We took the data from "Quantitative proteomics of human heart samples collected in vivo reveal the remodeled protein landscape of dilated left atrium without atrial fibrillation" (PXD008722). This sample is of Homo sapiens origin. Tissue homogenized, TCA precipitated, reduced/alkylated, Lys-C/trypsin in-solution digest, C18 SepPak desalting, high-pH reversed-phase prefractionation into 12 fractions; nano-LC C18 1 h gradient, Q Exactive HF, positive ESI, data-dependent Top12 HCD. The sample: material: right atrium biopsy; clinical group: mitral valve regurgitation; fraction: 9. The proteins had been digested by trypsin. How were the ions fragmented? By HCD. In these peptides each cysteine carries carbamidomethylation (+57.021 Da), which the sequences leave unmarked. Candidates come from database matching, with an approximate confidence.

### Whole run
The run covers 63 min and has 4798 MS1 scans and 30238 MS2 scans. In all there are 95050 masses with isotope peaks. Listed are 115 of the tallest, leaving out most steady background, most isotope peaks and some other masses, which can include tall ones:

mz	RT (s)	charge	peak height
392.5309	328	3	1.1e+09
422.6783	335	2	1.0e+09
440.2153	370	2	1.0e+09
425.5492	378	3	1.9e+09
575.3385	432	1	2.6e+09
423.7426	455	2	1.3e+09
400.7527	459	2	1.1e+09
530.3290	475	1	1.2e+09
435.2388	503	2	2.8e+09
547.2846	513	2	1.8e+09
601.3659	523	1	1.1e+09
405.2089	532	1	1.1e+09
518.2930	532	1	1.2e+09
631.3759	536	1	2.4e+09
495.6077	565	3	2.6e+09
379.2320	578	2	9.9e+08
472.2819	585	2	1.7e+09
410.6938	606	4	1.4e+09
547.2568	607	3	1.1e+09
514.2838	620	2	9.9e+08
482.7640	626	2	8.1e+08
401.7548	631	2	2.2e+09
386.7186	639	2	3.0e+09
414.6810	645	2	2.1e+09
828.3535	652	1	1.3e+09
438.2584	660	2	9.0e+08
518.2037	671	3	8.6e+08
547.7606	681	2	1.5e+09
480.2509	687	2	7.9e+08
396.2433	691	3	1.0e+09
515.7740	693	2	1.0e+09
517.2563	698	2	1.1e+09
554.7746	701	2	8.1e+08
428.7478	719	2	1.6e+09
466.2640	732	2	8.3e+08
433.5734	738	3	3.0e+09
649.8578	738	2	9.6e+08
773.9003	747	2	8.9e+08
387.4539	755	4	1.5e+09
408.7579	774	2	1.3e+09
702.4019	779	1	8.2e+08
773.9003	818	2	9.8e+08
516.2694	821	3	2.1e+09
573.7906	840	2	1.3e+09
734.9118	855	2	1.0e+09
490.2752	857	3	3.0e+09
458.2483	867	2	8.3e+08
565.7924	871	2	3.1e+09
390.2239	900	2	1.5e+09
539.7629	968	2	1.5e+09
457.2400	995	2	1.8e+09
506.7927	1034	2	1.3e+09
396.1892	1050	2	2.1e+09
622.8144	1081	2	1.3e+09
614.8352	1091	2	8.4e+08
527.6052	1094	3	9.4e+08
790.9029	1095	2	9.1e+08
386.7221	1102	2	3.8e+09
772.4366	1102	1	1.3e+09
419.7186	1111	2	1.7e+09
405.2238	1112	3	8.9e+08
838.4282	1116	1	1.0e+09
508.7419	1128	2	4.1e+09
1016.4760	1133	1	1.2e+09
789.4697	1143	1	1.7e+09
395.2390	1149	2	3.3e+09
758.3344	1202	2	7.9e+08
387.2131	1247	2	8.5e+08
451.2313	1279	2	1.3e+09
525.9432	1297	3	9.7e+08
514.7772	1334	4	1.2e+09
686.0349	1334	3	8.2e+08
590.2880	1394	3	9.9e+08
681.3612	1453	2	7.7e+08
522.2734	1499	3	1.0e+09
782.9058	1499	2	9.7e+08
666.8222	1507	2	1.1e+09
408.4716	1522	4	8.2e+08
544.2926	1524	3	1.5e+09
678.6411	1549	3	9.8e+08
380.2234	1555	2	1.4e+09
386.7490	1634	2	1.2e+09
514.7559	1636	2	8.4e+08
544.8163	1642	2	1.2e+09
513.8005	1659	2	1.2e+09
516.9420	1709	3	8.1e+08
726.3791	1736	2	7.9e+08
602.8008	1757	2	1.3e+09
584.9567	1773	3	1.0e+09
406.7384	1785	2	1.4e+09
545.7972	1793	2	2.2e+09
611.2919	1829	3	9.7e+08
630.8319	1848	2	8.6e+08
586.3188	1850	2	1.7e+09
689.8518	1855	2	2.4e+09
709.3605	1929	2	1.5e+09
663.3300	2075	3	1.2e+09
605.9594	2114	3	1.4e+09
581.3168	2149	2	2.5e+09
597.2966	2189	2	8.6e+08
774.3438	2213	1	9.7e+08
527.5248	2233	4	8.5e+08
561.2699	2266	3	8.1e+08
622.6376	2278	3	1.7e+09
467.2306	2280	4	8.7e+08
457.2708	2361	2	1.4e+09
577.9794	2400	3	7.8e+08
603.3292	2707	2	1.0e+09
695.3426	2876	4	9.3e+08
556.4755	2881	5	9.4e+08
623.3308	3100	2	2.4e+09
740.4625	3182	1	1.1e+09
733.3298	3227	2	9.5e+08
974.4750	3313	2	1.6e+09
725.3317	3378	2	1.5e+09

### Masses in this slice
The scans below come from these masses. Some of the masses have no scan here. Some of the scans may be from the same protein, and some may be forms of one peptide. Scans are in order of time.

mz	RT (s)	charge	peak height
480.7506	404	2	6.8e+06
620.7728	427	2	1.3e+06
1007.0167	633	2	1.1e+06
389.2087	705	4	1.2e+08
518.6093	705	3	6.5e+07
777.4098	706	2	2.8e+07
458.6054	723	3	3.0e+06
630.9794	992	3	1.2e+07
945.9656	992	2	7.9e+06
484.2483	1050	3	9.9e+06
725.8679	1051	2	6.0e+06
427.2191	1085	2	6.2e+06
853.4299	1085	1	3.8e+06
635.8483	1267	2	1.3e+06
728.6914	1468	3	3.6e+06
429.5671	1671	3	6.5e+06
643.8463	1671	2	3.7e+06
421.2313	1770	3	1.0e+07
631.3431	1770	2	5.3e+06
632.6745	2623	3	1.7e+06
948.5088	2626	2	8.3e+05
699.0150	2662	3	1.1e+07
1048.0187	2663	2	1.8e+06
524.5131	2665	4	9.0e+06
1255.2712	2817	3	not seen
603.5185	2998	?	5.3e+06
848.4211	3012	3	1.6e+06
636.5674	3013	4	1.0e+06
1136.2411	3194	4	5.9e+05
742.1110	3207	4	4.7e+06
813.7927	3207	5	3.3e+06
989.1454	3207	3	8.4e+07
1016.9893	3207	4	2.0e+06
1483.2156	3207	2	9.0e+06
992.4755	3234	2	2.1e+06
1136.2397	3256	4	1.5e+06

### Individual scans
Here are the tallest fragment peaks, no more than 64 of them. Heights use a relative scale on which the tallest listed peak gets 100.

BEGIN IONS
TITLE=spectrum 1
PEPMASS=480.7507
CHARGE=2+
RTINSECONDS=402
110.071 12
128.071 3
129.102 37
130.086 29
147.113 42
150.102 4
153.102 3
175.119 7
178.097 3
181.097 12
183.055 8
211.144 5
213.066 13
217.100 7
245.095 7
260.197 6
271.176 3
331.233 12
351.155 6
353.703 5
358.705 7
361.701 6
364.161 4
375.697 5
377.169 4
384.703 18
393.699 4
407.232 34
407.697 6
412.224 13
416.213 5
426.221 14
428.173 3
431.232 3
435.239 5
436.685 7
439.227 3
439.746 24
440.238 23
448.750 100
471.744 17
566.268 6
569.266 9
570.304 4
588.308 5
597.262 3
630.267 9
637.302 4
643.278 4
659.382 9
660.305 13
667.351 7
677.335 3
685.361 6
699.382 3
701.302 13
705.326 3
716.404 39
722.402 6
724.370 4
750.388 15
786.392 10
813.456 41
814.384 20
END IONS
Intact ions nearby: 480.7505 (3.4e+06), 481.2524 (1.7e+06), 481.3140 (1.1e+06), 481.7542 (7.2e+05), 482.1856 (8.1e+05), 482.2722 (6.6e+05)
Annotation: 147.113 = y(1)+, 260.197 = y(2)+, 331.233 = y(3)+, 659.382 = y(6)+, 716.404 = y(7)+, 358.705 = y(7)++, 813.456 = y(8)+, 407.232 = y(8)++, 245.095 = b(2)+, 630.267 = b(6)+, 701.302 = b(7)+, 351.155 = b(7)++, 814.384 = b(8)+, 407.697 = b(8)++, 129.102 = y(1)-H2O+, 130.086 = y(1)-NH3+, 699.382 = y(7)-NH3+, 181.097 = b(2)-CH4SO+, 566.268 = b(6)-CH4SO+, 637.302 = b(7)-CH4SO+, 750.388 = b(8)-CH4SO+, 217.100 = a(2)+, 786.392 = a(8)+, 448.750 = precursor-CH4SO++, 471.744 = precursor-H2O++
Interpretation: M(+15.99)PGGRDALK [almost certain, 99%]
Protein: Collagen alpha-1(VI) chain (COL6A1, P12109)

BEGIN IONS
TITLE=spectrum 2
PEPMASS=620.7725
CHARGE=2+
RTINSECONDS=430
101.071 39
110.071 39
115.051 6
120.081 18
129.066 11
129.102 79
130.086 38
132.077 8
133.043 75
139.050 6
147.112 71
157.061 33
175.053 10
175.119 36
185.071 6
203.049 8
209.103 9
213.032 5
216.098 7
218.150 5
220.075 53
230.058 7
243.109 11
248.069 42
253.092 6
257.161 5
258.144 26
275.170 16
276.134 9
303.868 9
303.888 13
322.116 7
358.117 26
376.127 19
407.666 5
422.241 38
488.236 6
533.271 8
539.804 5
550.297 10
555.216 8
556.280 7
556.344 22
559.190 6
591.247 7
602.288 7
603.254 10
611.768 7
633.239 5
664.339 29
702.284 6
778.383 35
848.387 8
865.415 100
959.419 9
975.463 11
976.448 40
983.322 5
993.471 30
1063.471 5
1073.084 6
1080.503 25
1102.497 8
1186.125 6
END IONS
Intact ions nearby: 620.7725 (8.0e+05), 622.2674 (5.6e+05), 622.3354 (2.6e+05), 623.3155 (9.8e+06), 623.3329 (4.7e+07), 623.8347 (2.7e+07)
Annotation: 147.112 = y(1)+, 275.170 = y(2)+, 422.241 = y(3)+, 550.297 = y(4)+, 664.339 = y(5)+, 778.383 = y(6)+, 865.415 = y(7)+, 993.471 = y(8)+, 1080.503 = y(9)+, 248.069 = b(2)+, 376.127 = b(3)+, 129.102 = y(1)-H2O+, 130.086 = y(1)-NH3+, 257.161 = y(2)-H2O+, 258.144 = y(2)-NH3+, 533.271 = y(4)-NH3+, 848.387 = y(7)-NH3+, 975.463 = y(8)-H2O+, 976.448 = y(8)-NH3+, 488.236 = y(8)-H2O++, 1063.471 = y(9)-NH3+, 230.058 = b(2)-H2O+, 358.117 = b(3)-H2O+, 559.190 = b(5)-H2O+, 133.043 = a(1)+, 220.075 = a(2)+, 611.768 = precursor-H2O++, 216.098 = int. SQ, 243.109 = int. NQ, 276.134 = int. QF, 101.071 = imm(Q), 120.081 = imm(F)
Interpretation: CSQSNNQFQK [almost certain, 99%]
Protein: Active breakpoint cluster region-related protein (ABR, Q12979)

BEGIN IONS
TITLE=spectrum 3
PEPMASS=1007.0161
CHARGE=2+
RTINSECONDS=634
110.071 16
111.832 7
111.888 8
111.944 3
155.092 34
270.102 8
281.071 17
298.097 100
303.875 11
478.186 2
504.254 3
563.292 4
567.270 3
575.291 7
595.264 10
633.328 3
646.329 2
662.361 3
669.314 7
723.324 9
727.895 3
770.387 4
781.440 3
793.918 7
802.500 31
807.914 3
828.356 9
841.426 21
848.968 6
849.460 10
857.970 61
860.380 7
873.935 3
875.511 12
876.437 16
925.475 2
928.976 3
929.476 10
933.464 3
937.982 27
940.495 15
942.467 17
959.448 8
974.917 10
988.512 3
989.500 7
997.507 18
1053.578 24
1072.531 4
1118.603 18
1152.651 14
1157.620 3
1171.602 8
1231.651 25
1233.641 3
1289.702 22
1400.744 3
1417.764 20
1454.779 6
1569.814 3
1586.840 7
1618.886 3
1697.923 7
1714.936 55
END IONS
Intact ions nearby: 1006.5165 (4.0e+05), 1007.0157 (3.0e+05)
Annotation: 633.328 = y(5)+, 770.387 = y(6)+, 841.426 = y(7)+, 940.495 = y(8)+, 1053.578 = y(9)+, 1152.651 = y(10)+, 1289.702 = y(11)+, 1417.764 = y(12)+, 1714.936 = y(15)+, 857.970 = y(15)++, 937.982 = y(16)++, 298.097 = b(2)+, 595.264 = b(5)+, 723.324 = b(6)+, 860.380 = b(7)+, 959.448 = b(8)+, 1072.531 = b(9)+, 1171.602 = b(10)+, 876.437 = b(15)++, 933.464 = b(16)++, 1400.744 = y(12)-NH3+, 1697.923 = y(15)-NH3+, 848.968 = y(15)-H2O++, 849.460 = y(15)-NH3++, 928.976 = y(16)-H2O++, 929.476 = y(16)-NH3++, 478.186 = b(4)-H2O+, 270.102 = a(2)+, 567.270 = a(5)+, 997.507 = precursor-H2O++, 563.292 = int. PTVQH, 662.361 = int. PTVQHV, 110.071 = imm(H)
Interpretation: HCPTVQHVLVAHRTDNK with an M+1 precursor [almost certain, 99%]
Protein: Acetyl-coenzyme A synthetase 2-like, mitochondrial (ACSS1, Q9NUB1)

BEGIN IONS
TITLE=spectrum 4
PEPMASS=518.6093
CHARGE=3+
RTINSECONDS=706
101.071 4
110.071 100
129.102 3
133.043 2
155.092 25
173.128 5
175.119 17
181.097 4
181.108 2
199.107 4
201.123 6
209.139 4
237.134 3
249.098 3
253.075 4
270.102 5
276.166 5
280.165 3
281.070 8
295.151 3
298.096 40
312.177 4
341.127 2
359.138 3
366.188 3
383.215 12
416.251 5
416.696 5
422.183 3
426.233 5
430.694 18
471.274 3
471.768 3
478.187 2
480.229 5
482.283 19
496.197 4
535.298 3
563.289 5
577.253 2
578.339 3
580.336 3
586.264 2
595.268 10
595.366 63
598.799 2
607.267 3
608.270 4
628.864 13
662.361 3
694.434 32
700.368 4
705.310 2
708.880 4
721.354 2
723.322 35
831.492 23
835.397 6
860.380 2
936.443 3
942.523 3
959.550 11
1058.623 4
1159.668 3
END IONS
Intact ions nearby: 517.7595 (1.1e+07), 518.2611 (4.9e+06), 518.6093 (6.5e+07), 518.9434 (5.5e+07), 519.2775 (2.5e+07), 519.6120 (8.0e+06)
Annotation: 175.119 = y(1)+, 312.177 = y(2)+, 383.215 = y(3)+, 482.283 = y(4)+, 595.366 = y(5)+, 694.434 = y(6)+, 831.492 = y(7)+, 416.251 = y(7)++, 959.550 = y(8)+, 1058.623 = y(9)+, 1159.668 = y(10)+, 580.336 = y(10)++, 628.864 = y(11)++, 708.880 = y(12)++, 298.096 = b(2)+, 496.197 = b(4)+, 595.268 = b(5)+, 723.322 = b(6)+, 860.380 = b(7)+, 430.694 = b(7)++, 480.229 = b(8)++, 295.151 = y(2)-NH3+, 366.188 = y(3)-NH3+, 578.339 = y(5)-NH3+, 942.523 = y(8)-NH3+, 471.768 = y(8)-NH3++, 700.368 = y(12)-NH3++, 478.187 = b(4)-H2O+, 577.253 = b(5)-H2O+, 705.310 = b(6)-H2O+, 422.183 = b(7)-NH3++, 270.102 = a(2)+, 173.128 = int. TV-CO, 181.097 = int. PT-H2O, 199.107 = int. PT, 201.123 = int. TV, 209.139 = int. HV-CO, 237.134 = int. HV, 341.127 = int. CPT-H2O, 359.138 = int. CPT, 426.233 = int. PTVQ, 563.289 = int. PTVQH, 662.361 = int. PTVQHV, 101.071 = imm(Q), 110.071 = imm(H), 133.043 = imm(C(cam))
Interpretation: HCPTVQHVLVAHR [almost certain, 99%]
Protein: Acetyl-coenzyme A synthetase 2-like, mitochondrial (ACSS1, Q9NUB1)

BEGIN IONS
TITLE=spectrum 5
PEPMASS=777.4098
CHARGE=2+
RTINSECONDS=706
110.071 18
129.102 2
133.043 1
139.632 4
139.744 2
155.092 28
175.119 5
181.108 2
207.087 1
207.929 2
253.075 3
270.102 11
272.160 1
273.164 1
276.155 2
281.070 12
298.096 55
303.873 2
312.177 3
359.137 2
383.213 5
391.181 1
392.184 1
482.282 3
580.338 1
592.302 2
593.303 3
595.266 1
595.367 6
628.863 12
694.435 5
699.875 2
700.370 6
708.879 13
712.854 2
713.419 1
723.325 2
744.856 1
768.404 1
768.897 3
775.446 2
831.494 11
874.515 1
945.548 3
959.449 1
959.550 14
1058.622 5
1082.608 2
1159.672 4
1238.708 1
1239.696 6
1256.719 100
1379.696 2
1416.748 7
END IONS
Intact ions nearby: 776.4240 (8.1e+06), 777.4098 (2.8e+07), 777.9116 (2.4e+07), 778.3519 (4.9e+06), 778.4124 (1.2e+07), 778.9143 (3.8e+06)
The same neutral mass as scan 4, in a different charge state and at about the same time. The peaks in common include scan 4's y(6)+, y(7)+, y(8)+, y(9)+, y(10)+, y(10)++, y(11)++ and y(12)++.
Annotation: 175.119 = y(1)+, 312.177 = y(2)+, 383.213 = y(3)+, 482.282 = y(4)+, 595.367 = y(5)+, 694.435 = y(6)+, 831.494 = y(7)+, 959.550 = y(8)+, 1058.622 = y(9)+, 1159.672 = y(10)+, 580.338 = y(10)++, 1256.719 = y(11)+, 628.863 = y(11)++, 1416.748 = y(12)+, 708.879 = y(12)++, 298.096 = b(2)+, 595.266 = b(5)+, 723.325 = b(6)+, 959.449 = b(8)+, 1379.696 = b(12)+, 1238.708 = y(11)-H2O+, 1239.696 = y(11)-NH3+, 699.875 = y(12)-H2O++, 700.370 = y(12)-NH3++, 270.102 = a(2)+, 768.404 = precursor-H2O++, 768.897 = precursor-NH3++, 359.137 = int. CPT, 110.071 = imm(H), 133.043 = imm(C(cam))
Interpretation: HCPTVQHVLVAHR [almost certain, 99%]
Protein: Acetyl-coenzyme A synthetase 2-like, mitochondrial (ACSS1, Q9NUB1)

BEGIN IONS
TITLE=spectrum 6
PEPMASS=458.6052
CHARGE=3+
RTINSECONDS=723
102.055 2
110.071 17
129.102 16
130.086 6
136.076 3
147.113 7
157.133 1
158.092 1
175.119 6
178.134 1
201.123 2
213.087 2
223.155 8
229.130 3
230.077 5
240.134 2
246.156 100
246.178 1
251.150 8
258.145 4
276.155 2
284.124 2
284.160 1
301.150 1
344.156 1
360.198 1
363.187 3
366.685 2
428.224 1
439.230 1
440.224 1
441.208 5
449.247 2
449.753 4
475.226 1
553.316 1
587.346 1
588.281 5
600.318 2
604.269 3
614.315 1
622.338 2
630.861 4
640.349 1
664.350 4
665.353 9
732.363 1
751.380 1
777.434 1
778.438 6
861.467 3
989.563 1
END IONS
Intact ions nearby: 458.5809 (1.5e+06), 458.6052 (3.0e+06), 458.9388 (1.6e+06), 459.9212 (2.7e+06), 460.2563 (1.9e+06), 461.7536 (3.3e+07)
Annotation: 147.113 = y(1)+, 276.155 = y(2)+, 861.467 = y(7)+, 989.563 = y(8)+, 587.346 = y(10)++, 630.861 = y(11)++, 201.123 = b(2)+, 129.102 = y(1)-H2O+, 130.086 = y(1)-NH3+, 258.145 = y(2)-H2O+, 102.055 = imm(E)
Interpretation: ISALKSEIQKEK [highly likely, 90%]
Protein: Active breakpoint cluster region-related protein (ABR, Q12979)

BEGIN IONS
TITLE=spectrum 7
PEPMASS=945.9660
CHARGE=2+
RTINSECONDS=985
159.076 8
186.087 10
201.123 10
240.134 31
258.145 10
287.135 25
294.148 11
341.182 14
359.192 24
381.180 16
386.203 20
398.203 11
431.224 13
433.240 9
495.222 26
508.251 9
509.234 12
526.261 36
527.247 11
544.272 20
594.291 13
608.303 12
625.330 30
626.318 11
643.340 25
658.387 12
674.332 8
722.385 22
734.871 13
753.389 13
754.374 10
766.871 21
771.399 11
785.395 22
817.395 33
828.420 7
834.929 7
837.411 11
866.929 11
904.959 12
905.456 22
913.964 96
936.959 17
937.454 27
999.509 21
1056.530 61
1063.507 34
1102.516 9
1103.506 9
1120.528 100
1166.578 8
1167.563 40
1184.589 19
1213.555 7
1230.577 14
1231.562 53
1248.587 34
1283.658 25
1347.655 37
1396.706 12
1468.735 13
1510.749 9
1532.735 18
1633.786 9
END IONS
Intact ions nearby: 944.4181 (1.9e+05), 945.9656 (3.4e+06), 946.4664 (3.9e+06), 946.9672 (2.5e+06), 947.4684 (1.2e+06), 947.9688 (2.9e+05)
Annotation: 294.148 = y(2)+, 381.180 = y(3)+, 495.222 = y(4)+, 594.291 = y(5)+, 722.385 = y(6)+, 837.411 = y(7)+, 1063.507 = y(9)+, 1120.528 = y(10)+, 1248.587 = y(11)+, 1347.655 = y(12)+, 674.332 = y(12)++, 1532.735 = y(14)+, 766.871 = y(14)++, 1633.786 = y(15)+, 817.395 = y(15)++, 866.929 = y(16)++, 159.076 = b(2)+, 258.145 = b(3)+, 359.192 = b(4)+, 544.272 = b(6)+, 643.340 = b(7)+, 771.399 = b(8)+, 828.420 = b(9)+, 1396.706 = b(14)+, 1510.749 = b(15)+, 431.224 = y(4)-CH4SO+, 658.387 = y(6)-CH4SO+, 999.509 = y(9)-CH4SO+, 1056.530 = y(10)-CH4SO+, 1102.516 = y(10)-H2O+, 1103.506 = y(10)-NH3+, 1184.589 = y(11)-CH4SO+, 1230.577 = y(11)-H2O+, 1231.562 = y(11)-NH3+, 1283.658 = y(12)-CH4SO+, 1468.735 = y(14)-CH4SO+, 734.871 = y(14)-CH4SO++, 785.395 = y(15)-CH4SO++, 834.929 = y(16)-CH4SO++, 240.134 = b(3)-H2O+, 341.182 = b(4)-H2O+, 398.203 = b(5)-H2O+, 526.261 = b(6)-H2O+, 527.247 = b(6)-NH3+, 625.330 = b(7)-H2O+, 626.318 = b(7)-NH3+, 753.389 = b(8)-H2O+, 754.374 = b(8)-NH3+, 913.964 = precursor-CH4SO++, 936.959 = precursor-H2O++, 937.454 = precursor-NH3++, 186.087 = int. GQ, 201.123 = int. TV, 287.135 = int. TGQ, 386.203 = int. VTGQ
Interpretation: GTVTGQVQGPEDKVNSM(+15.99)K [almost certain, 99%]
Protein: Acylphosphatase-2 (ACYP2, P14621)

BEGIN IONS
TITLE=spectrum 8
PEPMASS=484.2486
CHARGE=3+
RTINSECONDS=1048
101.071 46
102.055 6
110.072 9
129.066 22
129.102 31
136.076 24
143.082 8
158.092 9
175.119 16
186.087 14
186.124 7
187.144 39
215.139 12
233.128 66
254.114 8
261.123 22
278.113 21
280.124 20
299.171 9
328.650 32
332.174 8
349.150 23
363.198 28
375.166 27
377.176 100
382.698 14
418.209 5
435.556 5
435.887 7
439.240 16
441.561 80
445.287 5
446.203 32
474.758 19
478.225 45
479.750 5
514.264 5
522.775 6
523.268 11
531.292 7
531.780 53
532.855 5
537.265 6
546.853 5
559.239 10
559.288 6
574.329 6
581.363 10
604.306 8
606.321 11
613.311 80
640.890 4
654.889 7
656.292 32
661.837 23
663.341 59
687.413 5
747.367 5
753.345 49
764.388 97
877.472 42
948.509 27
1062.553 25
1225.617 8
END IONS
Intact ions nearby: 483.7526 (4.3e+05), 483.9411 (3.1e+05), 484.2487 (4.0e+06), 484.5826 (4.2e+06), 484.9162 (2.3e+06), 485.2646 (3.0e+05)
Annotation: 175.119 = y(1)+, 363.198 = y(3)+, 478.225 = y(4)+, 606.321 = y(5)+, 663.341 = y(6)+, 332.174 = y(6)++, 764.388 = y(7)+, 382.698 = y(7)++, 877.472 = y(8)+, 439.240 = y(8)++, 948.509 = y(9)+, 474.758 = y(9)++, 1062.553 = y(10)+, 531.780 = y(10)++, 1225.617 = y(11)+, 613.311 = y(11)++, 661.837 = y(12)++, 441.561 = y(12)+++, 129.066 = b(2)+, 158.092 = y(1)-NH3+, 747.367 = y(7)-NH3+, 522.775 = y(10)-H2O++, 523.268 = y(10)-NH3++, 604.306 = y(11)-H2O++, 101.071 = a(2)+, 186.087 = int. NA, 186.124 = int. GK, 187.144 = int. LT-CO, 215.139 = int. LT, 233.128 = int. PY-CO, 261.123 = int. PY, 278.113 = int. YN, 299.171 = int. NAL, 349.150 = int. YNA, 375.166 = int. PYN, 446.203 = int. APYN, 559.288 = int. PYNAL, 136.076 = imm(Y)
Interpretation: GAPYNALTGKDSTR [almost certain, 99%]
Protein: Neudesin (NENF, Q9UMX5)

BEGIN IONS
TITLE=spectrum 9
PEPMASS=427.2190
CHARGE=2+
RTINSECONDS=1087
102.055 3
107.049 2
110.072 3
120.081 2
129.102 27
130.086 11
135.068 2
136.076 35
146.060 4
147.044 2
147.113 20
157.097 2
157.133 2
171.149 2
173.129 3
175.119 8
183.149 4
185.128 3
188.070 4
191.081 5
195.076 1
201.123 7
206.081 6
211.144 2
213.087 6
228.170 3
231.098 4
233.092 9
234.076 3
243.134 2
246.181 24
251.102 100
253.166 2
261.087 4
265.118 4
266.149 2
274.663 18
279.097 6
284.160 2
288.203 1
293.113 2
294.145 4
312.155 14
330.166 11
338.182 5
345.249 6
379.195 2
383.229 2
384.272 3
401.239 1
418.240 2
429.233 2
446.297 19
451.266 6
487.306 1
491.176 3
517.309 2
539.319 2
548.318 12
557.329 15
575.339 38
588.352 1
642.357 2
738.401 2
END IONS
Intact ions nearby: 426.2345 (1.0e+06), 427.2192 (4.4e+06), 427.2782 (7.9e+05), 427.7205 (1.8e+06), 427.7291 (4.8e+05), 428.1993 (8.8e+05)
Annotation: 147.113 = y(1)+, 246.181 = y(2)+, 345.249 = y(3)+, 446.297 = y(4)+, 575.339 = y(5)+, 738.401 = y(6)+, 279.097 = b(2)+, 129.102 = y(1)-H2O+, 130.086 = y(1)-NH3+, 228.170 = y(2)-H2O+, 557.329 = y(5)-H2O+, 261.087 = b(2)-H2O+, 491.176 = b(4)-H2O+, 251.102 = a(2)+, 173.129 = int. TV-CO, 201.123 = int. TV, 213.087 = int. ET-H2O, 231.098 = int. ET, 265.118 = int. YE-CO, 293.113 = int. YE, 312.155 = int. ETV-H2O, 330.166 = int. ETV, 429.233 = int. ETVV, 102.055 = imm(E), 136.076 = imm(Y)
Interpretation: DYETVVK [almost certain, 99%]
Protein: Serine/threonine-protein phosphatase 5 (PPP5C, P53041)

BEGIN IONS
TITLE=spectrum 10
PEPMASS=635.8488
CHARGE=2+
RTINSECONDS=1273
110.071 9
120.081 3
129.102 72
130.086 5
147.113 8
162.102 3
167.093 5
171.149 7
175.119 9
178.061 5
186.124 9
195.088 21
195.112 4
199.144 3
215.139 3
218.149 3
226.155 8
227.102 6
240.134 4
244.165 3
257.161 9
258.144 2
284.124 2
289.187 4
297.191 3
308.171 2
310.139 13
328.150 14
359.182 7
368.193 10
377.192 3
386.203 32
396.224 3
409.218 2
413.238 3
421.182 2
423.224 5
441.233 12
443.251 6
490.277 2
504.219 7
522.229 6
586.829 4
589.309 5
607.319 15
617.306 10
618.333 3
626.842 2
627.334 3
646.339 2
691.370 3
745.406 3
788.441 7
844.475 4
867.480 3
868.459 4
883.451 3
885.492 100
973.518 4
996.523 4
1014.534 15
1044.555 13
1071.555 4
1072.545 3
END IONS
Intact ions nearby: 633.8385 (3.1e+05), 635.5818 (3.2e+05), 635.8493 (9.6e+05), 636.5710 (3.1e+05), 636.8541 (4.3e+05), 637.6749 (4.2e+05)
Annotation: 175.119 = y(1)+, 377.192 = y(2)+, 490.277 = y(3)+, 618.333 = y(4)+, 788.441 = y(6)+, 885.492 = y(7)+, 443.251 = y(7)++, 1014.534 = y(8)+, 257.161 = b(3)+, 386.203 = b(4)+, 359.182 = y(2)-H2O+, 868.459 = y(7)-NH3+, 996.523 = y(8)-H2O+, 240.134 = b(3)-NH3+, 368.193 = b(4)-H2O+, 626.842 = precursor-H2O++, 627.334 = precursor-NH3++, 284.124 = int. EPG, 396.224 = int. PGLQ
Interpretation: AGKEPGLQIW(+15.99)R [highly likely, 90%]
Protein: Gelsolin (GSN, P06396)

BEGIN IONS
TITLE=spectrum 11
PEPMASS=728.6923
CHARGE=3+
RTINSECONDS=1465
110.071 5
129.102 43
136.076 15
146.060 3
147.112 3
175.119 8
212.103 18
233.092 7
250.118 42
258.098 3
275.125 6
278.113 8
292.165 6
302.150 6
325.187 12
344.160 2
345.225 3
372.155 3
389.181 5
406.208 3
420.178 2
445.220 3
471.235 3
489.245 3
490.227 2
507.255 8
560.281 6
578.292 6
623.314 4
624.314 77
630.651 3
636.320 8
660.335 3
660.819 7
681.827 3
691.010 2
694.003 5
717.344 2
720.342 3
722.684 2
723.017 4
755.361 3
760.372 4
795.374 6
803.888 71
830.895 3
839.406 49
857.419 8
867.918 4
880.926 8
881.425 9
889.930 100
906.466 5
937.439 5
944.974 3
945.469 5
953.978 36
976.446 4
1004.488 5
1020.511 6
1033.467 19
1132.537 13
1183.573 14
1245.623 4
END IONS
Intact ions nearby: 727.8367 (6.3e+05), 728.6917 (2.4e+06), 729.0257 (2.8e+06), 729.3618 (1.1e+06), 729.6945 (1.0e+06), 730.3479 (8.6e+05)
Annotation: 175.119 = y(1)+, 760.372 = y(6)+, 857.419 = y(7)+, 1004.488 = y(8)+, 624.314 = y(10)++, 681.827 = y(11)++, 755.361 = y(12)++, 803.888 = y(13)++, 839.406 = y(14)++, 889.930 = y(15)++, 953.978 = y(16)++, 636.320 = y(16)+++, 278.113 = b(2)+, 406.208 = b(3)+, 507.255 = b(4)+, 578.292 = b(5)+, 937.439 = b(8)+, 795.374 = y(13)-NH3++, 830.895 = y(14)-NH3++, 880.926 = y(15)-H2O++, 881.425 = y(15)-NH3++, 944.974 = y(16)-H2O++, 945.469 = y(16)-NH3++, 389.181 = b(3)-NH3+, 489.245 = b(4)-H2O+, 490.227 = b(4)-NH3+, 560.281 = b(5)-H2O+, 250.118 = a(2)+, 722.684 = precursor-H2O+++, 723.017 = precursor-NH3+++, 212.103 = int. PN, 292.165 = int. YK, 136.076 = imm(Y)
Interpretation: NYKTAPFDSRFPNQNQTR [almost certain, 99%]
Protein: Cytochrome c oxidase subunit 6B1 (COX6B1, P14854)

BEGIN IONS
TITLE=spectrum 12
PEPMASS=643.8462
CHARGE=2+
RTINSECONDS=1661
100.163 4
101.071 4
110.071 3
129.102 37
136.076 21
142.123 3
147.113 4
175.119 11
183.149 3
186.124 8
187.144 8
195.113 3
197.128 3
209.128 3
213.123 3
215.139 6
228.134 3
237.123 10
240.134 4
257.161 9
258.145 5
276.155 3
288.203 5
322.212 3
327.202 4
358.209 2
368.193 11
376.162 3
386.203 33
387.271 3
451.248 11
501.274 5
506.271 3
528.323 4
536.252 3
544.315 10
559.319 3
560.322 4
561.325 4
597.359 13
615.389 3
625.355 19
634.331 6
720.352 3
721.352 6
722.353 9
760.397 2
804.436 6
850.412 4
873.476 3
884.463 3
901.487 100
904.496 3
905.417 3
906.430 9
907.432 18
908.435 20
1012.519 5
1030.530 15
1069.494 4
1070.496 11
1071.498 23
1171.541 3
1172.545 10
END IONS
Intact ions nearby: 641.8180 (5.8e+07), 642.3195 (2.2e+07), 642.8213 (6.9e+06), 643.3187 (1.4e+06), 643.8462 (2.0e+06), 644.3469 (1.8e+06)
Against scan 10, the neutral mass is about 15.99 Da heavier. The peaks in common include that scan's b(3)+, b(4)+ and y(1)+. Shifted by that mass, divided by the ion's charge: that scan's y(3)+ to 506.271, y(4)+ to 634.331, y(6)+ to 804.436, y(7)+ to 901.487, y(7)++ to 451.248.
Annotation: 175.119 = y(1)+, 506.271 = y(3)+, 634.331 = y(4)+, 804.436 = y(6)+, 901.487 = y(7)+, 451.248 = y(7)++, 1030.530 = y(8)+, 257.161 = b(3)+, 386.203 = b(4)+, 376.162 = y(2)-NH3+, 884.463 = y(7)-NH3+, 1012.519 = y(8)-H2O+, 240.134 = b(3)-NH3+, 368.193 = b(4)-H2O+, 101.071 = a(2)+, 358.209 = a(4)+
Interpretation: AGKEPGLQIW(+31.99)R [highly likely, 90%]
Protein: Gelsolin (GSN, P06396)

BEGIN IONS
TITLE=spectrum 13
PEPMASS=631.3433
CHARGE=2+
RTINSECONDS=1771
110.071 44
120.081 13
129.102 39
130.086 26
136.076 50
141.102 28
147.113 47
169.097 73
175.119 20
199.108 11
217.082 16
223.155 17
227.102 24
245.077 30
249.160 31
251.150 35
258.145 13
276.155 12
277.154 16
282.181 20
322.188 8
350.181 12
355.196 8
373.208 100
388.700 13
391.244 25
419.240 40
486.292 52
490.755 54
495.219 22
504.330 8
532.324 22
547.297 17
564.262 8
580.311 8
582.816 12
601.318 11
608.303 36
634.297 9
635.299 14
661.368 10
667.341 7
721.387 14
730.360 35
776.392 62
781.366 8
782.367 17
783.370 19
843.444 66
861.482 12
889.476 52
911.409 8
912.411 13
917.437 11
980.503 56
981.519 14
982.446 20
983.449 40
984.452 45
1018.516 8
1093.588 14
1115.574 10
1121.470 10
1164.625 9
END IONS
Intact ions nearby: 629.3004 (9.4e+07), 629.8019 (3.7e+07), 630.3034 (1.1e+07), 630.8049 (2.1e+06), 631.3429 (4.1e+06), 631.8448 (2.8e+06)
Annotation: 147.113 = y(1)+, 276.155 = y(2)+, 373.208 = y(3)+, 486.292 = y(4)+, 601.318 = y(5)+, 730.360 = y(6)+, 843.444 = y(7)+, 980.503 = y(8)+, 490.755 = y(8)++, 1093.588 = y(9)+, 547.297 = y(9)++, 1164.625 = y(10)+, 582.816 = y(10)++, 169.097 = b(2)+, 282.181 = b(3)+, 419.240 = b(4)+, 532.324 = b(5)+, 661.368 = b(6)+, 776.392 = b(7)+, 388.700 = b(7)++, 889.476 = b(8)+, 1115.574 = b(10)+, 129.102 = y(1)-H2O+, 130.086 = y(1)-NH3+, 258.145 = y(2)-H2O+, 355.196 = y(3)-H2O+, 141.102 = a(2)+, 391.244 = a(4)+, 504.330 = a(5)+, 861.482 = a(8)+, 199.108 = int. PE-CO, 217.082 = int. ED-CO, 223.155 = int. LH-CO, 227.102 = int. PE, 245.077 = int. ED, 251.150 = int. LH, 322.188 = int. ALH, 495.219 = int. HIED, 110.071 = imm(H)
Interpretation: PALHIEDLPEK [almost certain, 99%]
Protein: Guanine nucleotide-binding protein G(I)/G(S)/G(O) subunit gamma-11 (GNG11, P61952)

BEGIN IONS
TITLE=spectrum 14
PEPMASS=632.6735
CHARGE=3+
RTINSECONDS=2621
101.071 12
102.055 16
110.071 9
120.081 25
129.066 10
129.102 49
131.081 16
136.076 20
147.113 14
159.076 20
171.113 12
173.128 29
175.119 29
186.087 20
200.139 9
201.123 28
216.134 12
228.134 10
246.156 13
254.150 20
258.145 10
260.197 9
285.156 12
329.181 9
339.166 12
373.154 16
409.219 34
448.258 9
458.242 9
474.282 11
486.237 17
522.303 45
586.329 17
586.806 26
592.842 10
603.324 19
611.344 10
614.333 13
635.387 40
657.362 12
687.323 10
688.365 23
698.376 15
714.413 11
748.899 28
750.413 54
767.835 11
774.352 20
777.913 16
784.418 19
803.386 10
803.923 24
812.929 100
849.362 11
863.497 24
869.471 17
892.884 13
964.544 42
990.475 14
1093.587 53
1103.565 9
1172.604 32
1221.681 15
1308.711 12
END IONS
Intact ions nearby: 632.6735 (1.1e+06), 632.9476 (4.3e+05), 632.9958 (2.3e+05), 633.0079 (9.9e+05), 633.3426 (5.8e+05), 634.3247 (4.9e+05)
Annotation: 175.119 = y(1)+, 246.156 = y(2)+, 409.219 = y(3)+, 522.303 = y(4)+, 635.387 = y(5)+, 750.413 = y(6)+, 863.497 = y(7)+, 964.544 = y(8)+, 1093.587 = y(9)+, 1221.681 = y(10)+, 611.344 = y(10)++, 1308.711 = y(11)+, 698.376 = y(12)++, 748.899 = y(13)++, 784.418 = y(14)++, 812.929 = y(15)++, 869.471 = y(16)++, 159.076 = b(2)+, 329.181 = b(4)+, 803.923 = y(15)-H2O++, 254.150 = b(3)-H2O+, 131.081 = a(2)+, 101.071 = int. GA-CO, 129.066 = int. GA, 171.113 = int. IG, 173.128 = int. SI-CO, 201.123 = int. SI, 216.134 = int. SK, 258.145 = int. KE, 102.055 = imm(E), 136.076 = imm(Y)
Interpretation: ASIGATSSKETLDILYAR [almost certain, 99%]
Protein: Citramalyl-CoA lyase, mitochondrial (CLYBL, Q8N0X4)

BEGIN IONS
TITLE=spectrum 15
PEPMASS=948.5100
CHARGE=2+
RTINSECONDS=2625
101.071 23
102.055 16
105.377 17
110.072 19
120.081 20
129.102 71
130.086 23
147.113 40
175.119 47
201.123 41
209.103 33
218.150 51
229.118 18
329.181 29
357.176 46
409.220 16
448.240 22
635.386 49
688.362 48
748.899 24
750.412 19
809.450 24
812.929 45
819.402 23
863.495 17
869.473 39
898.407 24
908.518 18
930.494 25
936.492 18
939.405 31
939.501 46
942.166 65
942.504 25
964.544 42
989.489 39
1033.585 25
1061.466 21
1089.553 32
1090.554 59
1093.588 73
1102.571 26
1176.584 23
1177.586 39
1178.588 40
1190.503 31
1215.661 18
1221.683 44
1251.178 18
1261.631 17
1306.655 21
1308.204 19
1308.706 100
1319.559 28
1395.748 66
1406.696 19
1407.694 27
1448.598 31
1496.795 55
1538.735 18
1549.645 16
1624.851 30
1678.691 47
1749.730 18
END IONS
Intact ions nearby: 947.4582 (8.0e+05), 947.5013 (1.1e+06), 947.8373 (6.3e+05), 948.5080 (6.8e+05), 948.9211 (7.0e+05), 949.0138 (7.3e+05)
The same neutral mass as scan 14, at another charge and at about the same time. Shared peaks include that scan's y(7)+, y(8)+, y(9)+, y(10)+, y(11)+, y(13)++, y(15)++ and y(16)++.
Annotation: 175.119 = y(1)+, 409.220 = y(3)+, 635.386 = y(5)+, 750.412 = y(6)+, 863.495 = y(7)+, 964.544 = y(8)+, 1093.588 = y(9)+, 1221.683 = y(10)+, 1308.706 = y(11)+, 1395.748 = y(12)+, 1496.795 = y(13)+, 748.899 = y(13)++, 1624.851 = y(15)+, 812.929 = y(15)++, 869.473 = y(16)++, 329.181 = b(4)+, 1261.631 = b(13)+, 939.501 = precursor-H2O++, 102.055 = imm(E)
Interpretation: ASIGATSSKETLDILYAR [almost certain, 99%]
Protein: Citramalyl-CoA lyase, mitochondrial (CLYBL, Q8N0X4)

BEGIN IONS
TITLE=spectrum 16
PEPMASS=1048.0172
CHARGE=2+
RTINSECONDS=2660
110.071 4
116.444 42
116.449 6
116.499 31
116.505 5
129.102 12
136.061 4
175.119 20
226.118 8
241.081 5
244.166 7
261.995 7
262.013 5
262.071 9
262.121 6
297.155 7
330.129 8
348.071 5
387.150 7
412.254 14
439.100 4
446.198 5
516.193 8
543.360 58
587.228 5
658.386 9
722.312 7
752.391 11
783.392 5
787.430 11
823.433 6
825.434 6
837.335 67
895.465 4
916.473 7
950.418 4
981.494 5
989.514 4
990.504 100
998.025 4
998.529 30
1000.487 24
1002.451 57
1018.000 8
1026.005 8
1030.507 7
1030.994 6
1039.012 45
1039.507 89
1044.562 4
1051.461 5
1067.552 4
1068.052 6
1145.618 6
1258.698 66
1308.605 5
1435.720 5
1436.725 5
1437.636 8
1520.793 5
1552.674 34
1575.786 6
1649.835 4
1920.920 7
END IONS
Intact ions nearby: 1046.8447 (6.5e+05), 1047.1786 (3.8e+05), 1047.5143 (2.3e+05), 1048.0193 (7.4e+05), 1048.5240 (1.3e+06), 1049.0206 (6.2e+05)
Annotation: 175.119 = y(1)+, 543.360 = y(5)+, 658.386 = y(6)+, 787.430 = y(7)+, 916.473 = y(8)+, 1044.562 = y(9)+, 1145.618 = y(10)+, 1258.698 = y(11)+, 1520.793 = y(13)+, 1649.835 = y(14)+, 990.504 = y(17)++, 446.198 = b(4)+, 722.312 = b(6)+, 837.335 = b(7)+, 950.418 = b(8)+, 1051.461 = b(9)+, 1308.605 = b(11)+, 1437.636 = b(12)+, 1552.674 = b(13)+, 1920.920 = b(17)+, 752.391 = y(13)-NH3++, 981.494 = y(17)-H2O++, 1039.012 = precursor-H2O++, 1039.507 = precursor-NH3++
Interpretation: DSSREFDLTKEEDLAALR [almost certain, 99%]
Protein: Dynamin-like GTPase OPA1, mitochondrial (OPA1, O60313)

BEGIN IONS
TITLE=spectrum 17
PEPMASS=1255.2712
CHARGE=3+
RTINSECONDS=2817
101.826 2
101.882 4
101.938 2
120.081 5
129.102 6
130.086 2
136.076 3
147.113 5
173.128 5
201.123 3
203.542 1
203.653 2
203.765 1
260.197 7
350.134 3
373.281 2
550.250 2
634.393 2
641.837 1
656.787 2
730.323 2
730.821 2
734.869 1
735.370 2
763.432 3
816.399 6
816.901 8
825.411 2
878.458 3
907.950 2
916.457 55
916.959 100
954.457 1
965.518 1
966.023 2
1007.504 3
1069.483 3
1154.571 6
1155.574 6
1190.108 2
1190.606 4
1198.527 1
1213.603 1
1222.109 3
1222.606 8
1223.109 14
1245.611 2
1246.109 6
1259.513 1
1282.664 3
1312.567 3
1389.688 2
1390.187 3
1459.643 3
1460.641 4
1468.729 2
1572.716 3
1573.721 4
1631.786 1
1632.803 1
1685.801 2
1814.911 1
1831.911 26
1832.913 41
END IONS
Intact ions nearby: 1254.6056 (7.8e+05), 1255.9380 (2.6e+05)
Annotation: no ion series assigned
Interpretation: not identified

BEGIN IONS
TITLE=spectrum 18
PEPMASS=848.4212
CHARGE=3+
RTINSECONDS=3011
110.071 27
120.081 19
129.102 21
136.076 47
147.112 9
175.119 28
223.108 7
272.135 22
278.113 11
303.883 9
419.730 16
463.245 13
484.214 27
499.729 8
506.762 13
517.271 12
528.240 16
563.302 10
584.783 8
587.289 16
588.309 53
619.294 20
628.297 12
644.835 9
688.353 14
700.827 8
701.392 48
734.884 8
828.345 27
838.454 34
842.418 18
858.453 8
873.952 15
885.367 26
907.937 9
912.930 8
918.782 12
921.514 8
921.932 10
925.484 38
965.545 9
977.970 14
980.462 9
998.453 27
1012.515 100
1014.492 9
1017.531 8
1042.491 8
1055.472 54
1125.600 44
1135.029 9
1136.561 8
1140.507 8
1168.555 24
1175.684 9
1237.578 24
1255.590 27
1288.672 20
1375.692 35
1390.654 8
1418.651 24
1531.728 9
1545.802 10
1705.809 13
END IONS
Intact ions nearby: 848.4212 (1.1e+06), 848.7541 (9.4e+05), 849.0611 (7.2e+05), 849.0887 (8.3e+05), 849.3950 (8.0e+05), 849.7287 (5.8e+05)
Annotation: 175.119 = y(1)+, 517.271 = y(4)+, 588.309 = y(5)+, 701.392 = y(6)+, 838.454 = y(7)+, 419.730 = y(7)++, 925.484 = y(8)+, 463.245 = y(8)++, 1012.515 = y(9)+, 506.762 = y(9)++, 1125.600 = y(10)+, 563.302 = y(10)++, 1288.672 = y(11)+, 644.835 = y(11)++, 1375.692 = y(12)+, 688.353 = y(12)++, 1545.802 = y(14)+, 858.453 = y(16)++, 1136.561 = y(21)++, 272.135 = b(2)+, 484.214 = b(4)+, 828.345 = b(7)+, 885.367 = b(8)+, 998.453 = b(9)+, 499.729 = b(9)++, 1055.472 = b(10)+, 528.240 = b(10)++, 1168.555 = b(11)+, 584.783 = b(11)++, 1255.590 = b(12)+, 628.297 = b(12)++, 1418.651 = b(13)+, 1531.728 = b(14)+, 1705.809 = b(16)+, 921.932 = b(17)++, 1237.578 = b(12)-H2O+, 619.294 = b(12)-H2O++, 700.827 = b(13)-H2O++, 912.930 = b(17)-H2O++, 1390.654 = a(13)+, 842.418 = precursor-H2O+++, 110.071 = imm(H), 136.076 = imm(Y)
Interpretation: RDPDQTDGLGLSYLSSHIANVER [almost certain, 99%]
Protein: Gelsolin (GSN, P06396)

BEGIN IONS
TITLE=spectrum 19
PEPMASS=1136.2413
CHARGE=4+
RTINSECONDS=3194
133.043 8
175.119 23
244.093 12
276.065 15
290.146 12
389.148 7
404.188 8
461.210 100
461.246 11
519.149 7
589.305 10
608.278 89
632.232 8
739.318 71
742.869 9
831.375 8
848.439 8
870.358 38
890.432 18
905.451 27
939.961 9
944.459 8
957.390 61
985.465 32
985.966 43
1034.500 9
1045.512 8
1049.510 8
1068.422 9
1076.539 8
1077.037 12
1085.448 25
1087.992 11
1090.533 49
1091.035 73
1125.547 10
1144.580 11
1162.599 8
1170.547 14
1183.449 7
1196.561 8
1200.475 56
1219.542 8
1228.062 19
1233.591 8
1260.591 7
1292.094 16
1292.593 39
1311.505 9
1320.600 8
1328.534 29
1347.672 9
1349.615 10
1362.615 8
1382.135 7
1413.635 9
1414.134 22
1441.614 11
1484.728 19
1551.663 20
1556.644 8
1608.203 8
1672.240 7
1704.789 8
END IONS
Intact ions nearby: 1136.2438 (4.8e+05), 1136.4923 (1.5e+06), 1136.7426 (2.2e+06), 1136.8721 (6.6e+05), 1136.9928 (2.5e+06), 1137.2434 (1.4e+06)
Annotation: 175.119 = y(1)+, 290.146 = y(2)+, 404.188 = y(3)+, 461.210 = y(4)+, 608.278 = y(5)+, 739.318 = y(6)+, 870.358 = y(7)+, 957.390 = y(8)+, 1085.448 = y(9)+, 1200.475 = y(10)+, 1328.534 = y(11)+, 1441.614 = y(12)+, 1556.644 = y(13)+, 1049.510 = b(9)+, 1162.599 = b(10)+, 1347.672 = b(12)+, 1484.728 = b(13)+, 742.869 = b(13)++, 905.451 = b(16)++, 985.465 = b(17)++, 1090.533 = b(19)++, 1170.547 = b(20)++, 1228.062 = b(21)++, 1292.094 = b(22)++, 1320.600 = b(23)++, 1413.635 = b(25)++, 1068.422 = y(9)-NH3+, 1183.449 = y(10)-NH3+, 1311.505 = y(11)-NH3+, 1144.580 = b(10)-H2O+, 1219.542 = b(21)-NH3++, 244.093 = int. DQ, 276.065 = int. DC, 389.148 = int. LDC, 133.043 = imm(C(cam)), 985.966 = b(17)++ 13C, 1091.035 = b(19)++ 13C, 1292.593 = b(22)++ 13C, 1414.134 = b(25)++ 13C
Interpretation: AREGVM(+15.99)EFLLANHPLDCPICDQGGECDLQDQSMMFGNDR [almost certain, 99%]
Protein: NADH-ubiquinone oxidoreductase 75 kDa subunit, mitochondrial (NDUFS1, P28331)

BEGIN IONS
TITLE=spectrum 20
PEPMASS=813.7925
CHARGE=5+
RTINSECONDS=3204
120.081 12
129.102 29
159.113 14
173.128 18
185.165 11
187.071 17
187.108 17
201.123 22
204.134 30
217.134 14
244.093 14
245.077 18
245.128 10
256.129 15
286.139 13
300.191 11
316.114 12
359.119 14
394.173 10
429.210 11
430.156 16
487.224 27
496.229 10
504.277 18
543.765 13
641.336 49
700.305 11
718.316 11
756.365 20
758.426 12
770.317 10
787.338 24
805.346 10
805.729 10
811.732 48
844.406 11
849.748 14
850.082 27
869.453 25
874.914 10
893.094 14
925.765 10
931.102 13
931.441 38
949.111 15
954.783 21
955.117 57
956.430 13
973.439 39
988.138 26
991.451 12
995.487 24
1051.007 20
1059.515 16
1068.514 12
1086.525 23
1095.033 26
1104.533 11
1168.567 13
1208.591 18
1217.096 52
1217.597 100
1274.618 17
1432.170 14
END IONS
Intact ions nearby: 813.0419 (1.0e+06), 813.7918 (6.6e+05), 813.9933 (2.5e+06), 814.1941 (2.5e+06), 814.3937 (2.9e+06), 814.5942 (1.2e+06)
Annotation: 204.134 = y(2)+, 504.277 = y(5)+, 641.336 = y(6)+, 756.365 = y(7)+, 869.453 = y(8)+, 874.914 = y(15)++, 995.487 = y(18)++, 1059.515 = y(19)++, 1095.033 = y(20)++, 1168.567 = y(21)++, 1217.096 = y(22)++, 811.732 = y(22)+++, 849.748 = y(23)+++, 931.102 = y(25)+++, 954.783 = y(26)+++, 187.108 = b(2)+, 429.210 = b(5)+, 718.316 = b(8)+, 805.346 = b(9)+, 991.451 = b(11)+, 1104.533 = b(12)+, 129.102 = y(1)-H2O+, 1051.007 = y(19)-NH3++, 1208.591 = y(22)-NH3++, 700.305 = b(8)-H2O+, 787.338 = b(9)-H2O+, 973.439 = b(11)-H2O+, 1086.525 = b(12)-H2O+, 159.113 = a(2)+, 173.128 = int. SL-CO, 187.071 = int. AD, 201.123 = int. SL, 217.134 = int. PF-CO, 244.093 = int. EN, 245.077 = int. DE, 245.128 = int. PF, 286.139 = int. VAD, 300.191 = int. VSL, 316.114 = int. ADE, 359.119 = int. DEN, 430.156 = int. ADEN, 120.081 = imm(F), 850.082 = y(23)+++ 13C, 931.441 = y(25)+++ 13C, 955.117 = y(26)+++ 13C, 1217.597 = y(22)++ 13C
Interpretation: VSNGAGTMSVSLVADENPFAQGALKSEDCFILDHGKDGK [almost certain, 99%]
Protein: Gelsolin (GSN, P06396)

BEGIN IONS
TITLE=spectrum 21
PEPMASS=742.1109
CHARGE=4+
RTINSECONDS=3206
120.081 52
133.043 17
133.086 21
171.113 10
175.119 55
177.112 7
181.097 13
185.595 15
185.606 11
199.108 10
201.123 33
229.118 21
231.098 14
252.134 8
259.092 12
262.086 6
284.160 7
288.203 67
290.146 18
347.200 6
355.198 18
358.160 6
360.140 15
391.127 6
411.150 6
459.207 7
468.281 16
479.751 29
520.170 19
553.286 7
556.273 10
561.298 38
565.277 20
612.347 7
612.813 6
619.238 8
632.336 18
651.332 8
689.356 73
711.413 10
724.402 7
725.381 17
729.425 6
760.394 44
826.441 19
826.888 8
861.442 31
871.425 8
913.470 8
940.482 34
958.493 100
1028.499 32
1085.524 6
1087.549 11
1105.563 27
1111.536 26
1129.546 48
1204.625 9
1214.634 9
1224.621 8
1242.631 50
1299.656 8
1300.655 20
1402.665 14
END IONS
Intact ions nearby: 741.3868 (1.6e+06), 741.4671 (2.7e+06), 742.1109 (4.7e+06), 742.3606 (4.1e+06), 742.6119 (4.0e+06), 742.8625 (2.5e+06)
Annotation: 175.119 = y(1)+, 288.203 = y(2)+, 561.298 = y(5)+, 632.336 = y(6)+, 689.356 = y(7)+, 760.394 = y(8)+, 861.442 = y(9)+, 958.493 = y(10)+, 479.751 = y(10)++, 1105.563 = y(11)+, 553.286 = y(11)++, 1204.625 = y(12)+, 229.118 = b(2)+, 612.347 = b(5)+, 711.413 = b(6)+, 826.441 = b(7)+, 913.470 = b(8)+, 1028.499 = b(9)+, 1129.546 = b(10)+, 565.277 = b(10)++, 1242.631 = b(11)+, 1402.665 = b(12)+, 940.482 = y(10)-H2O+, 1087.549 = y(11)-H2O+, 1111.536 = b(10)-H2O+, 556.273 = b(10)-H2O++, 1224.621 = b(11)-H2O+, 612.813 = b(11)-H2O++, 201.123 = a(2)+, 1214.634 = a(11)+, 171.113 = int. PT-CO, 181.097 = int. PT-H2O, 199.108 = int. PT, 231.098 = int. TE, 259.092 = int. EE, 262.086 = int. CT, 358.160 = int. EEV, 360.140 = int. TEE, 391.127 = int. CTE, 459.207 = int. TEEV, 520.170 = int. CTEE, 120.081 = imm(F), 133.043 = imm(C(cam))
Interpretation: DLLNRVDSDTLCTEEVFPTAGAGTDLR [almost certain, 99%]
Protein: NADH-ubiquinone oxidoreductase 75 kDa subunit, mitochondrial (NDUFS1, P28331)

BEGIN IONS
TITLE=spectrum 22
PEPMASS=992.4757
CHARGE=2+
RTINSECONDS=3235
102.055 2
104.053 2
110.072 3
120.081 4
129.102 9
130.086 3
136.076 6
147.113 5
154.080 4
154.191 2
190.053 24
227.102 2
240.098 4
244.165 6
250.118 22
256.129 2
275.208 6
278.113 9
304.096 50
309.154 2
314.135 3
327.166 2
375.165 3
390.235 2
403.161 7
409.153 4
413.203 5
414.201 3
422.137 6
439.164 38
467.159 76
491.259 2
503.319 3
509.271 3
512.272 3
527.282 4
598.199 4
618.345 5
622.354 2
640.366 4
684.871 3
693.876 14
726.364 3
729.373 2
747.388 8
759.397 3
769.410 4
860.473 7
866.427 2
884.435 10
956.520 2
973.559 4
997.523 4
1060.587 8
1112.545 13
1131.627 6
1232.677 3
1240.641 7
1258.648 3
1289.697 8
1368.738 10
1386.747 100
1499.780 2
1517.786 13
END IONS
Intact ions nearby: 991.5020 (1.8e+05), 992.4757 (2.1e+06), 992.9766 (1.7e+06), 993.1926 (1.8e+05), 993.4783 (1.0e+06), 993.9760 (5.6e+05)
Annotation: 147.113 = y(1)+, 275.208 = y(2)+, 390.235 = y(3)+, 503.319 = y(4)+, 618.345 = y(5)+, 747.388 = y(6)+, 860.473 = y(7)+, 973.559 = y(8)+, 1060.587 = y(9)+, 1131.627 = y(10)+, 1232.677 = y(11)+, 1289.697 = y(12)+, 1386.747 = y(13)+, 693.876 = y(13)++, 1517.786 = y(14)+, 759.397 = y(14)++, 190.053 = b(1)+, 304.096 = b(2)+, 467.159 = b(3)+, 598.199 = b(4)+, 129.102 = y(1)-H2O+, 130.086 = y(1)-NH3+, 729.373 = y(6)-H2O+, 956.520 = y(8)-NH3+, 1368.738 = y(13)-H2O+, 684.871 = y(13)-H2O++, 1499.780 = y(14)-H2O+, 240.098 = b(2)-CH4SO+, 403.161 = b(3)-CH4SO+, 439.164 = a(3)+, 250.118 = int. NY-CO, 256.129 = int. PGT, 278.113 = int. NY, 327.166 = int. PGTA, 409.153 = int. NYM, 414.201 = int. PGTAS, 527.282 = int. PGTASL, 102.055 = imm(E), 104.053 = imm(M), 136.076 = imm(Y)
Interpretation: (+42.01)-M(+15.99)NYMPGTASLIEDIDKK [almost certain, 99%]
Protein: U6 snRNA-associated Sm-like protein LSm1 (LSM1, O15116)

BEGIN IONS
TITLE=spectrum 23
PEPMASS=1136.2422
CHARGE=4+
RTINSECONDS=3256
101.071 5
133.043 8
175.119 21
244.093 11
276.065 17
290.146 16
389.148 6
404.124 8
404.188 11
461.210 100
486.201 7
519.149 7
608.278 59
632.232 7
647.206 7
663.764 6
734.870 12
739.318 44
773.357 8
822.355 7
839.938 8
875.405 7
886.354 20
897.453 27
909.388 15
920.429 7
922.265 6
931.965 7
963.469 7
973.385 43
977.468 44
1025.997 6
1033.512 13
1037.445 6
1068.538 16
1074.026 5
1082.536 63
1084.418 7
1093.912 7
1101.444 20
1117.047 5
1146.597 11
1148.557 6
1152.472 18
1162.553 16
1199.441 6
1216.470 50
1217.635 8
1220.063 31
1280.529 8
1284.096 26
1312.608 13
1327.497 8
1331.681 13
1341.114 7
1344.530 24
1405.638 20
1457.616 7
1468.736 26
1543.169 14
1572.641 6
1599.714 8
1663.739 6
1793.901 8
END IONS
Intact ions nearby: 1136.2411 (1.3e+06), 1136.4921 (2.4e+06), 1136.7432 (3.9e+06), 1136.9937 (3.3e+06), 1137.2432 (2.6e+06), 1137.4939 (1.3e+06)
The same precursor as scan 19. A modification may sit on another residue here, which would move the fragments between the two sites. Recurring here: that scan's y(1)+, y(2)+, y(3)+, y(4)+, y(5)+ and y(6)+.
Annotation: 175.119 = y(1)+, 290.146 = y(2)+, 404.188 = y(3)+, 461.210 = y(4)+, 608.278 = y(5)+, 739.318 = y(6)+, 886.354 = y(7)+, 973.385 = y(8)+, 1101.444 = y(9)+, 1216.470 = y(10)+, 1344.530 = y(11)+, 1457.616 = y(12)+, 1572.641 = y(13)+, 773.357 = b(7)+, 920.429 = b(8)+, 1033.512 = b(9)+, 1146.597 = b(10)+, 1217.635 = b(11)+, 1331.681 = b(12)+, 1468.736 = b(13)+, 734.870 = b(13)++, 839.938 = b(15)++, 1793.901 = b(16)+, 897.453 = b(16)++, 977.468 = b(17)++, 1025.997 = b(18)++, 1082.536 = b(19)++, 1162.553 = b(20)++, 1220.063 = b(21)++, 1284.096 = b(22)++, 1312.608 = b(23)++, 875.405 = b(23)+++, 1341.114 = b(24)++, 1405.638 = b(25)++, 1543.169 = b(27)++, 1599.714 = b(28)++, 1663.739 = b(29)++, 822.355 = y(7)-CH4SO+, 909.388 = y(8)-CH4SO+, 1037.445 = y(9)-CH4SO+, 1084.418 = y(9)-NH3+, 1152.472 = y(10)-CH4SO+, 1199.441 = y(10)-NH3+, 1280.529 = y(11)-CH4SO+, 1327.497 = y(11)-NH3+, 663.764 = y(11)-H2O++, 1074.026 = b(19)-NH3++, 244.093 = int. DQ, 276.065 = int. DC, 389.148 = int. LDC, 404.124 = int. CDQ, 486.201 = int. PLDC, 101.071 = imm(Q), 133.043 = imm(C(cam))
Interpretation: AREGVMEFLLANHPLDCPICDQGGECDLQDQSM(+15.99)MFGNDR [highly likely, 95%]
Protein: NADH-ubiquinone oxidoreductase 75 kDa subunit, mitochondrial (NDUFS1, P28331)

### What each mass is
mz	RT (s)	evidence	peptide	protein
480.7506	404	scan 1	M(+15.99)PGGRDALK	COL6A1
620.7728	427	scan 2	CSQSNNQFQK	ABR
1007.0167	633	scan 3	HCPTVQHVLVAHRTDNK with an M+1 precursor	ACSS1
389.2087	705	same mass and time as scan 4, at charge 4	HCPTVQHVLVAHR	ACSS1
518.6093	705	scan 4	HCPTVQHVLVAHR	ACSS1
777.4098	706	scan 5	HCPTVQHVLVAHR	ACSS1
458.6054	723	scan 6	ISALKSEIQKEK	ABR
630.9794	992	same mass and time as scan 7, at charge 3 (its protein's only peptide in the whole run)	GTVTGQVQGPEDKVNSM(+15.99)K	ACYP2 (rests on one peptide)
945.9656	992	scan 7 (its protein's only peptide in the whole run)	GTVTGQVQGPEDKVNSM(+15.99)K	ACYP2 (rests on one peptide)
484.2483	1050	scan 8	GAPYNALTGKDSTR	NENF
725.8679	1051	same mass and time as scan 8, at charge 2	GAPYNALTGKDSTR	NENF
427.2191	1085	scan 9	DYETVVK	PPP5C
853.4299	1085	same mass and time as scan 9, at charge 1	DYETVVK	PPP5C
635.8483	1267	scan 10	AGKEPGLQIW(+15.99)R	GSN
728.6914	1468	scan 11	NYKTAPFDSRFPNQNQTR	COX6B1
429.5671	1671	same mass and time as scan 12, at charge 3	AGKEPGLQIW(+31.99)R	GSN
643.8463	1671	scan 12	AGKEPGLQIW(+31.99)R	GSN
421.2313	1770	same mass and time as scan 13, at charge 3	PALHIEDLPEK	GNG11
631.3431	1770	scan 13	PALHIEDLPEK	GNG11
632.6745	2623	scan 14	ASIGATSSKETLDILYAR	CLYBL
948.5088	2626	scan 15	ASIGATSSKETLDILYAR	CLYBL
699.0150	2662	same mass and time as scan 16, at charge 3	DSSREFDLTKEEDLAALR	OPA1
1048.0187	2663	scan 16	DSSREFDLTKEEDLAALR	OPA1
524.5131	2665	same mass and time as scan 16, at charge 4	DSSREFDLTKEEDLAALR	OPA1
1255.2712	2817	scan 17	unknown	-
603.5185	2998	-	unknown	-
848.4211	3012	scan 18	RDPDQTDGLGLSYLSSHIANVER	GSN
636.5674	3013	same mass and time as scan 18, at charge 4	RDPDQTDGLGLSYLSSHIANVER	GSN
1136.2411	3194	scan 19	AREGVM(+15.99)EFLLANHPLDCPICDQGGECDLQDQSMMFGNDR	NDUFS1
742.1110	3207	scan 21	DLLNRVDSDTLCTEEVFPTAGAGTDLR	NDUFS1
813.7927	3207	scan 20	VSNGAGTMSVSLVADENPFAQGALKSEDCFILDHGKDGK	GSN
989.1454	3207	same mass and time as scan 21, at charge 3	DLLNRVDSDTLCTEEVFPTAGAGTDLR	NDUFS1
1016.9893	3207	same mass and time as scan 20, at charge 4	VSNGAGTMSVSLVADENPFAQGALKSEDCFILDHGKDGK	GSN
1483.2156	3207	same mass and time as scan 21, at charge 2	DLLNRVDSDTLCTEEVFPTAGAGTDLR	NDUFS1
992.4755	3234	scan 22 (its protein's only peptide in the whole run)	(+42.01)-M(+15.99)NYMPGTASLIEDIDKK	LSM1 (rests on one peptide)
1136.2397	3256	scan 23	AREGVMEFLLANHPLDCPICDQGGECDLQDQSM(+15.99)MFGNDR	NDUFS1

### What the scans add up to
- Scans 2 and 6: 2 peptides of Active breakpoint cluster region-related protein (ABR, Q12979). These scans cover residues 201-210 and 384-395 of its 859 residues.
- Scans 3, 4 and 5: 2 peptides of Acetyl-coenzyme A synthetase 2-like, mitochondrial (ACSS1, Q9NUB1). These scans cover residues 241-257 of its 689 residues.
- Scans 10, 12, 18 and 20: 3 peptides of Gelsolin (GSN, P06396). These scans cover residues 62-72, 303-341 and 397-419 of its 782 residues.
- Scans 19, 21 and 23: 2 peptides of NADH-ubiquinone oxidoreductase 75 kDa subunit, mitochondrial (NDUFS1, P28331). These scans cover residues 112-150 and 356-382 of its 727 residues.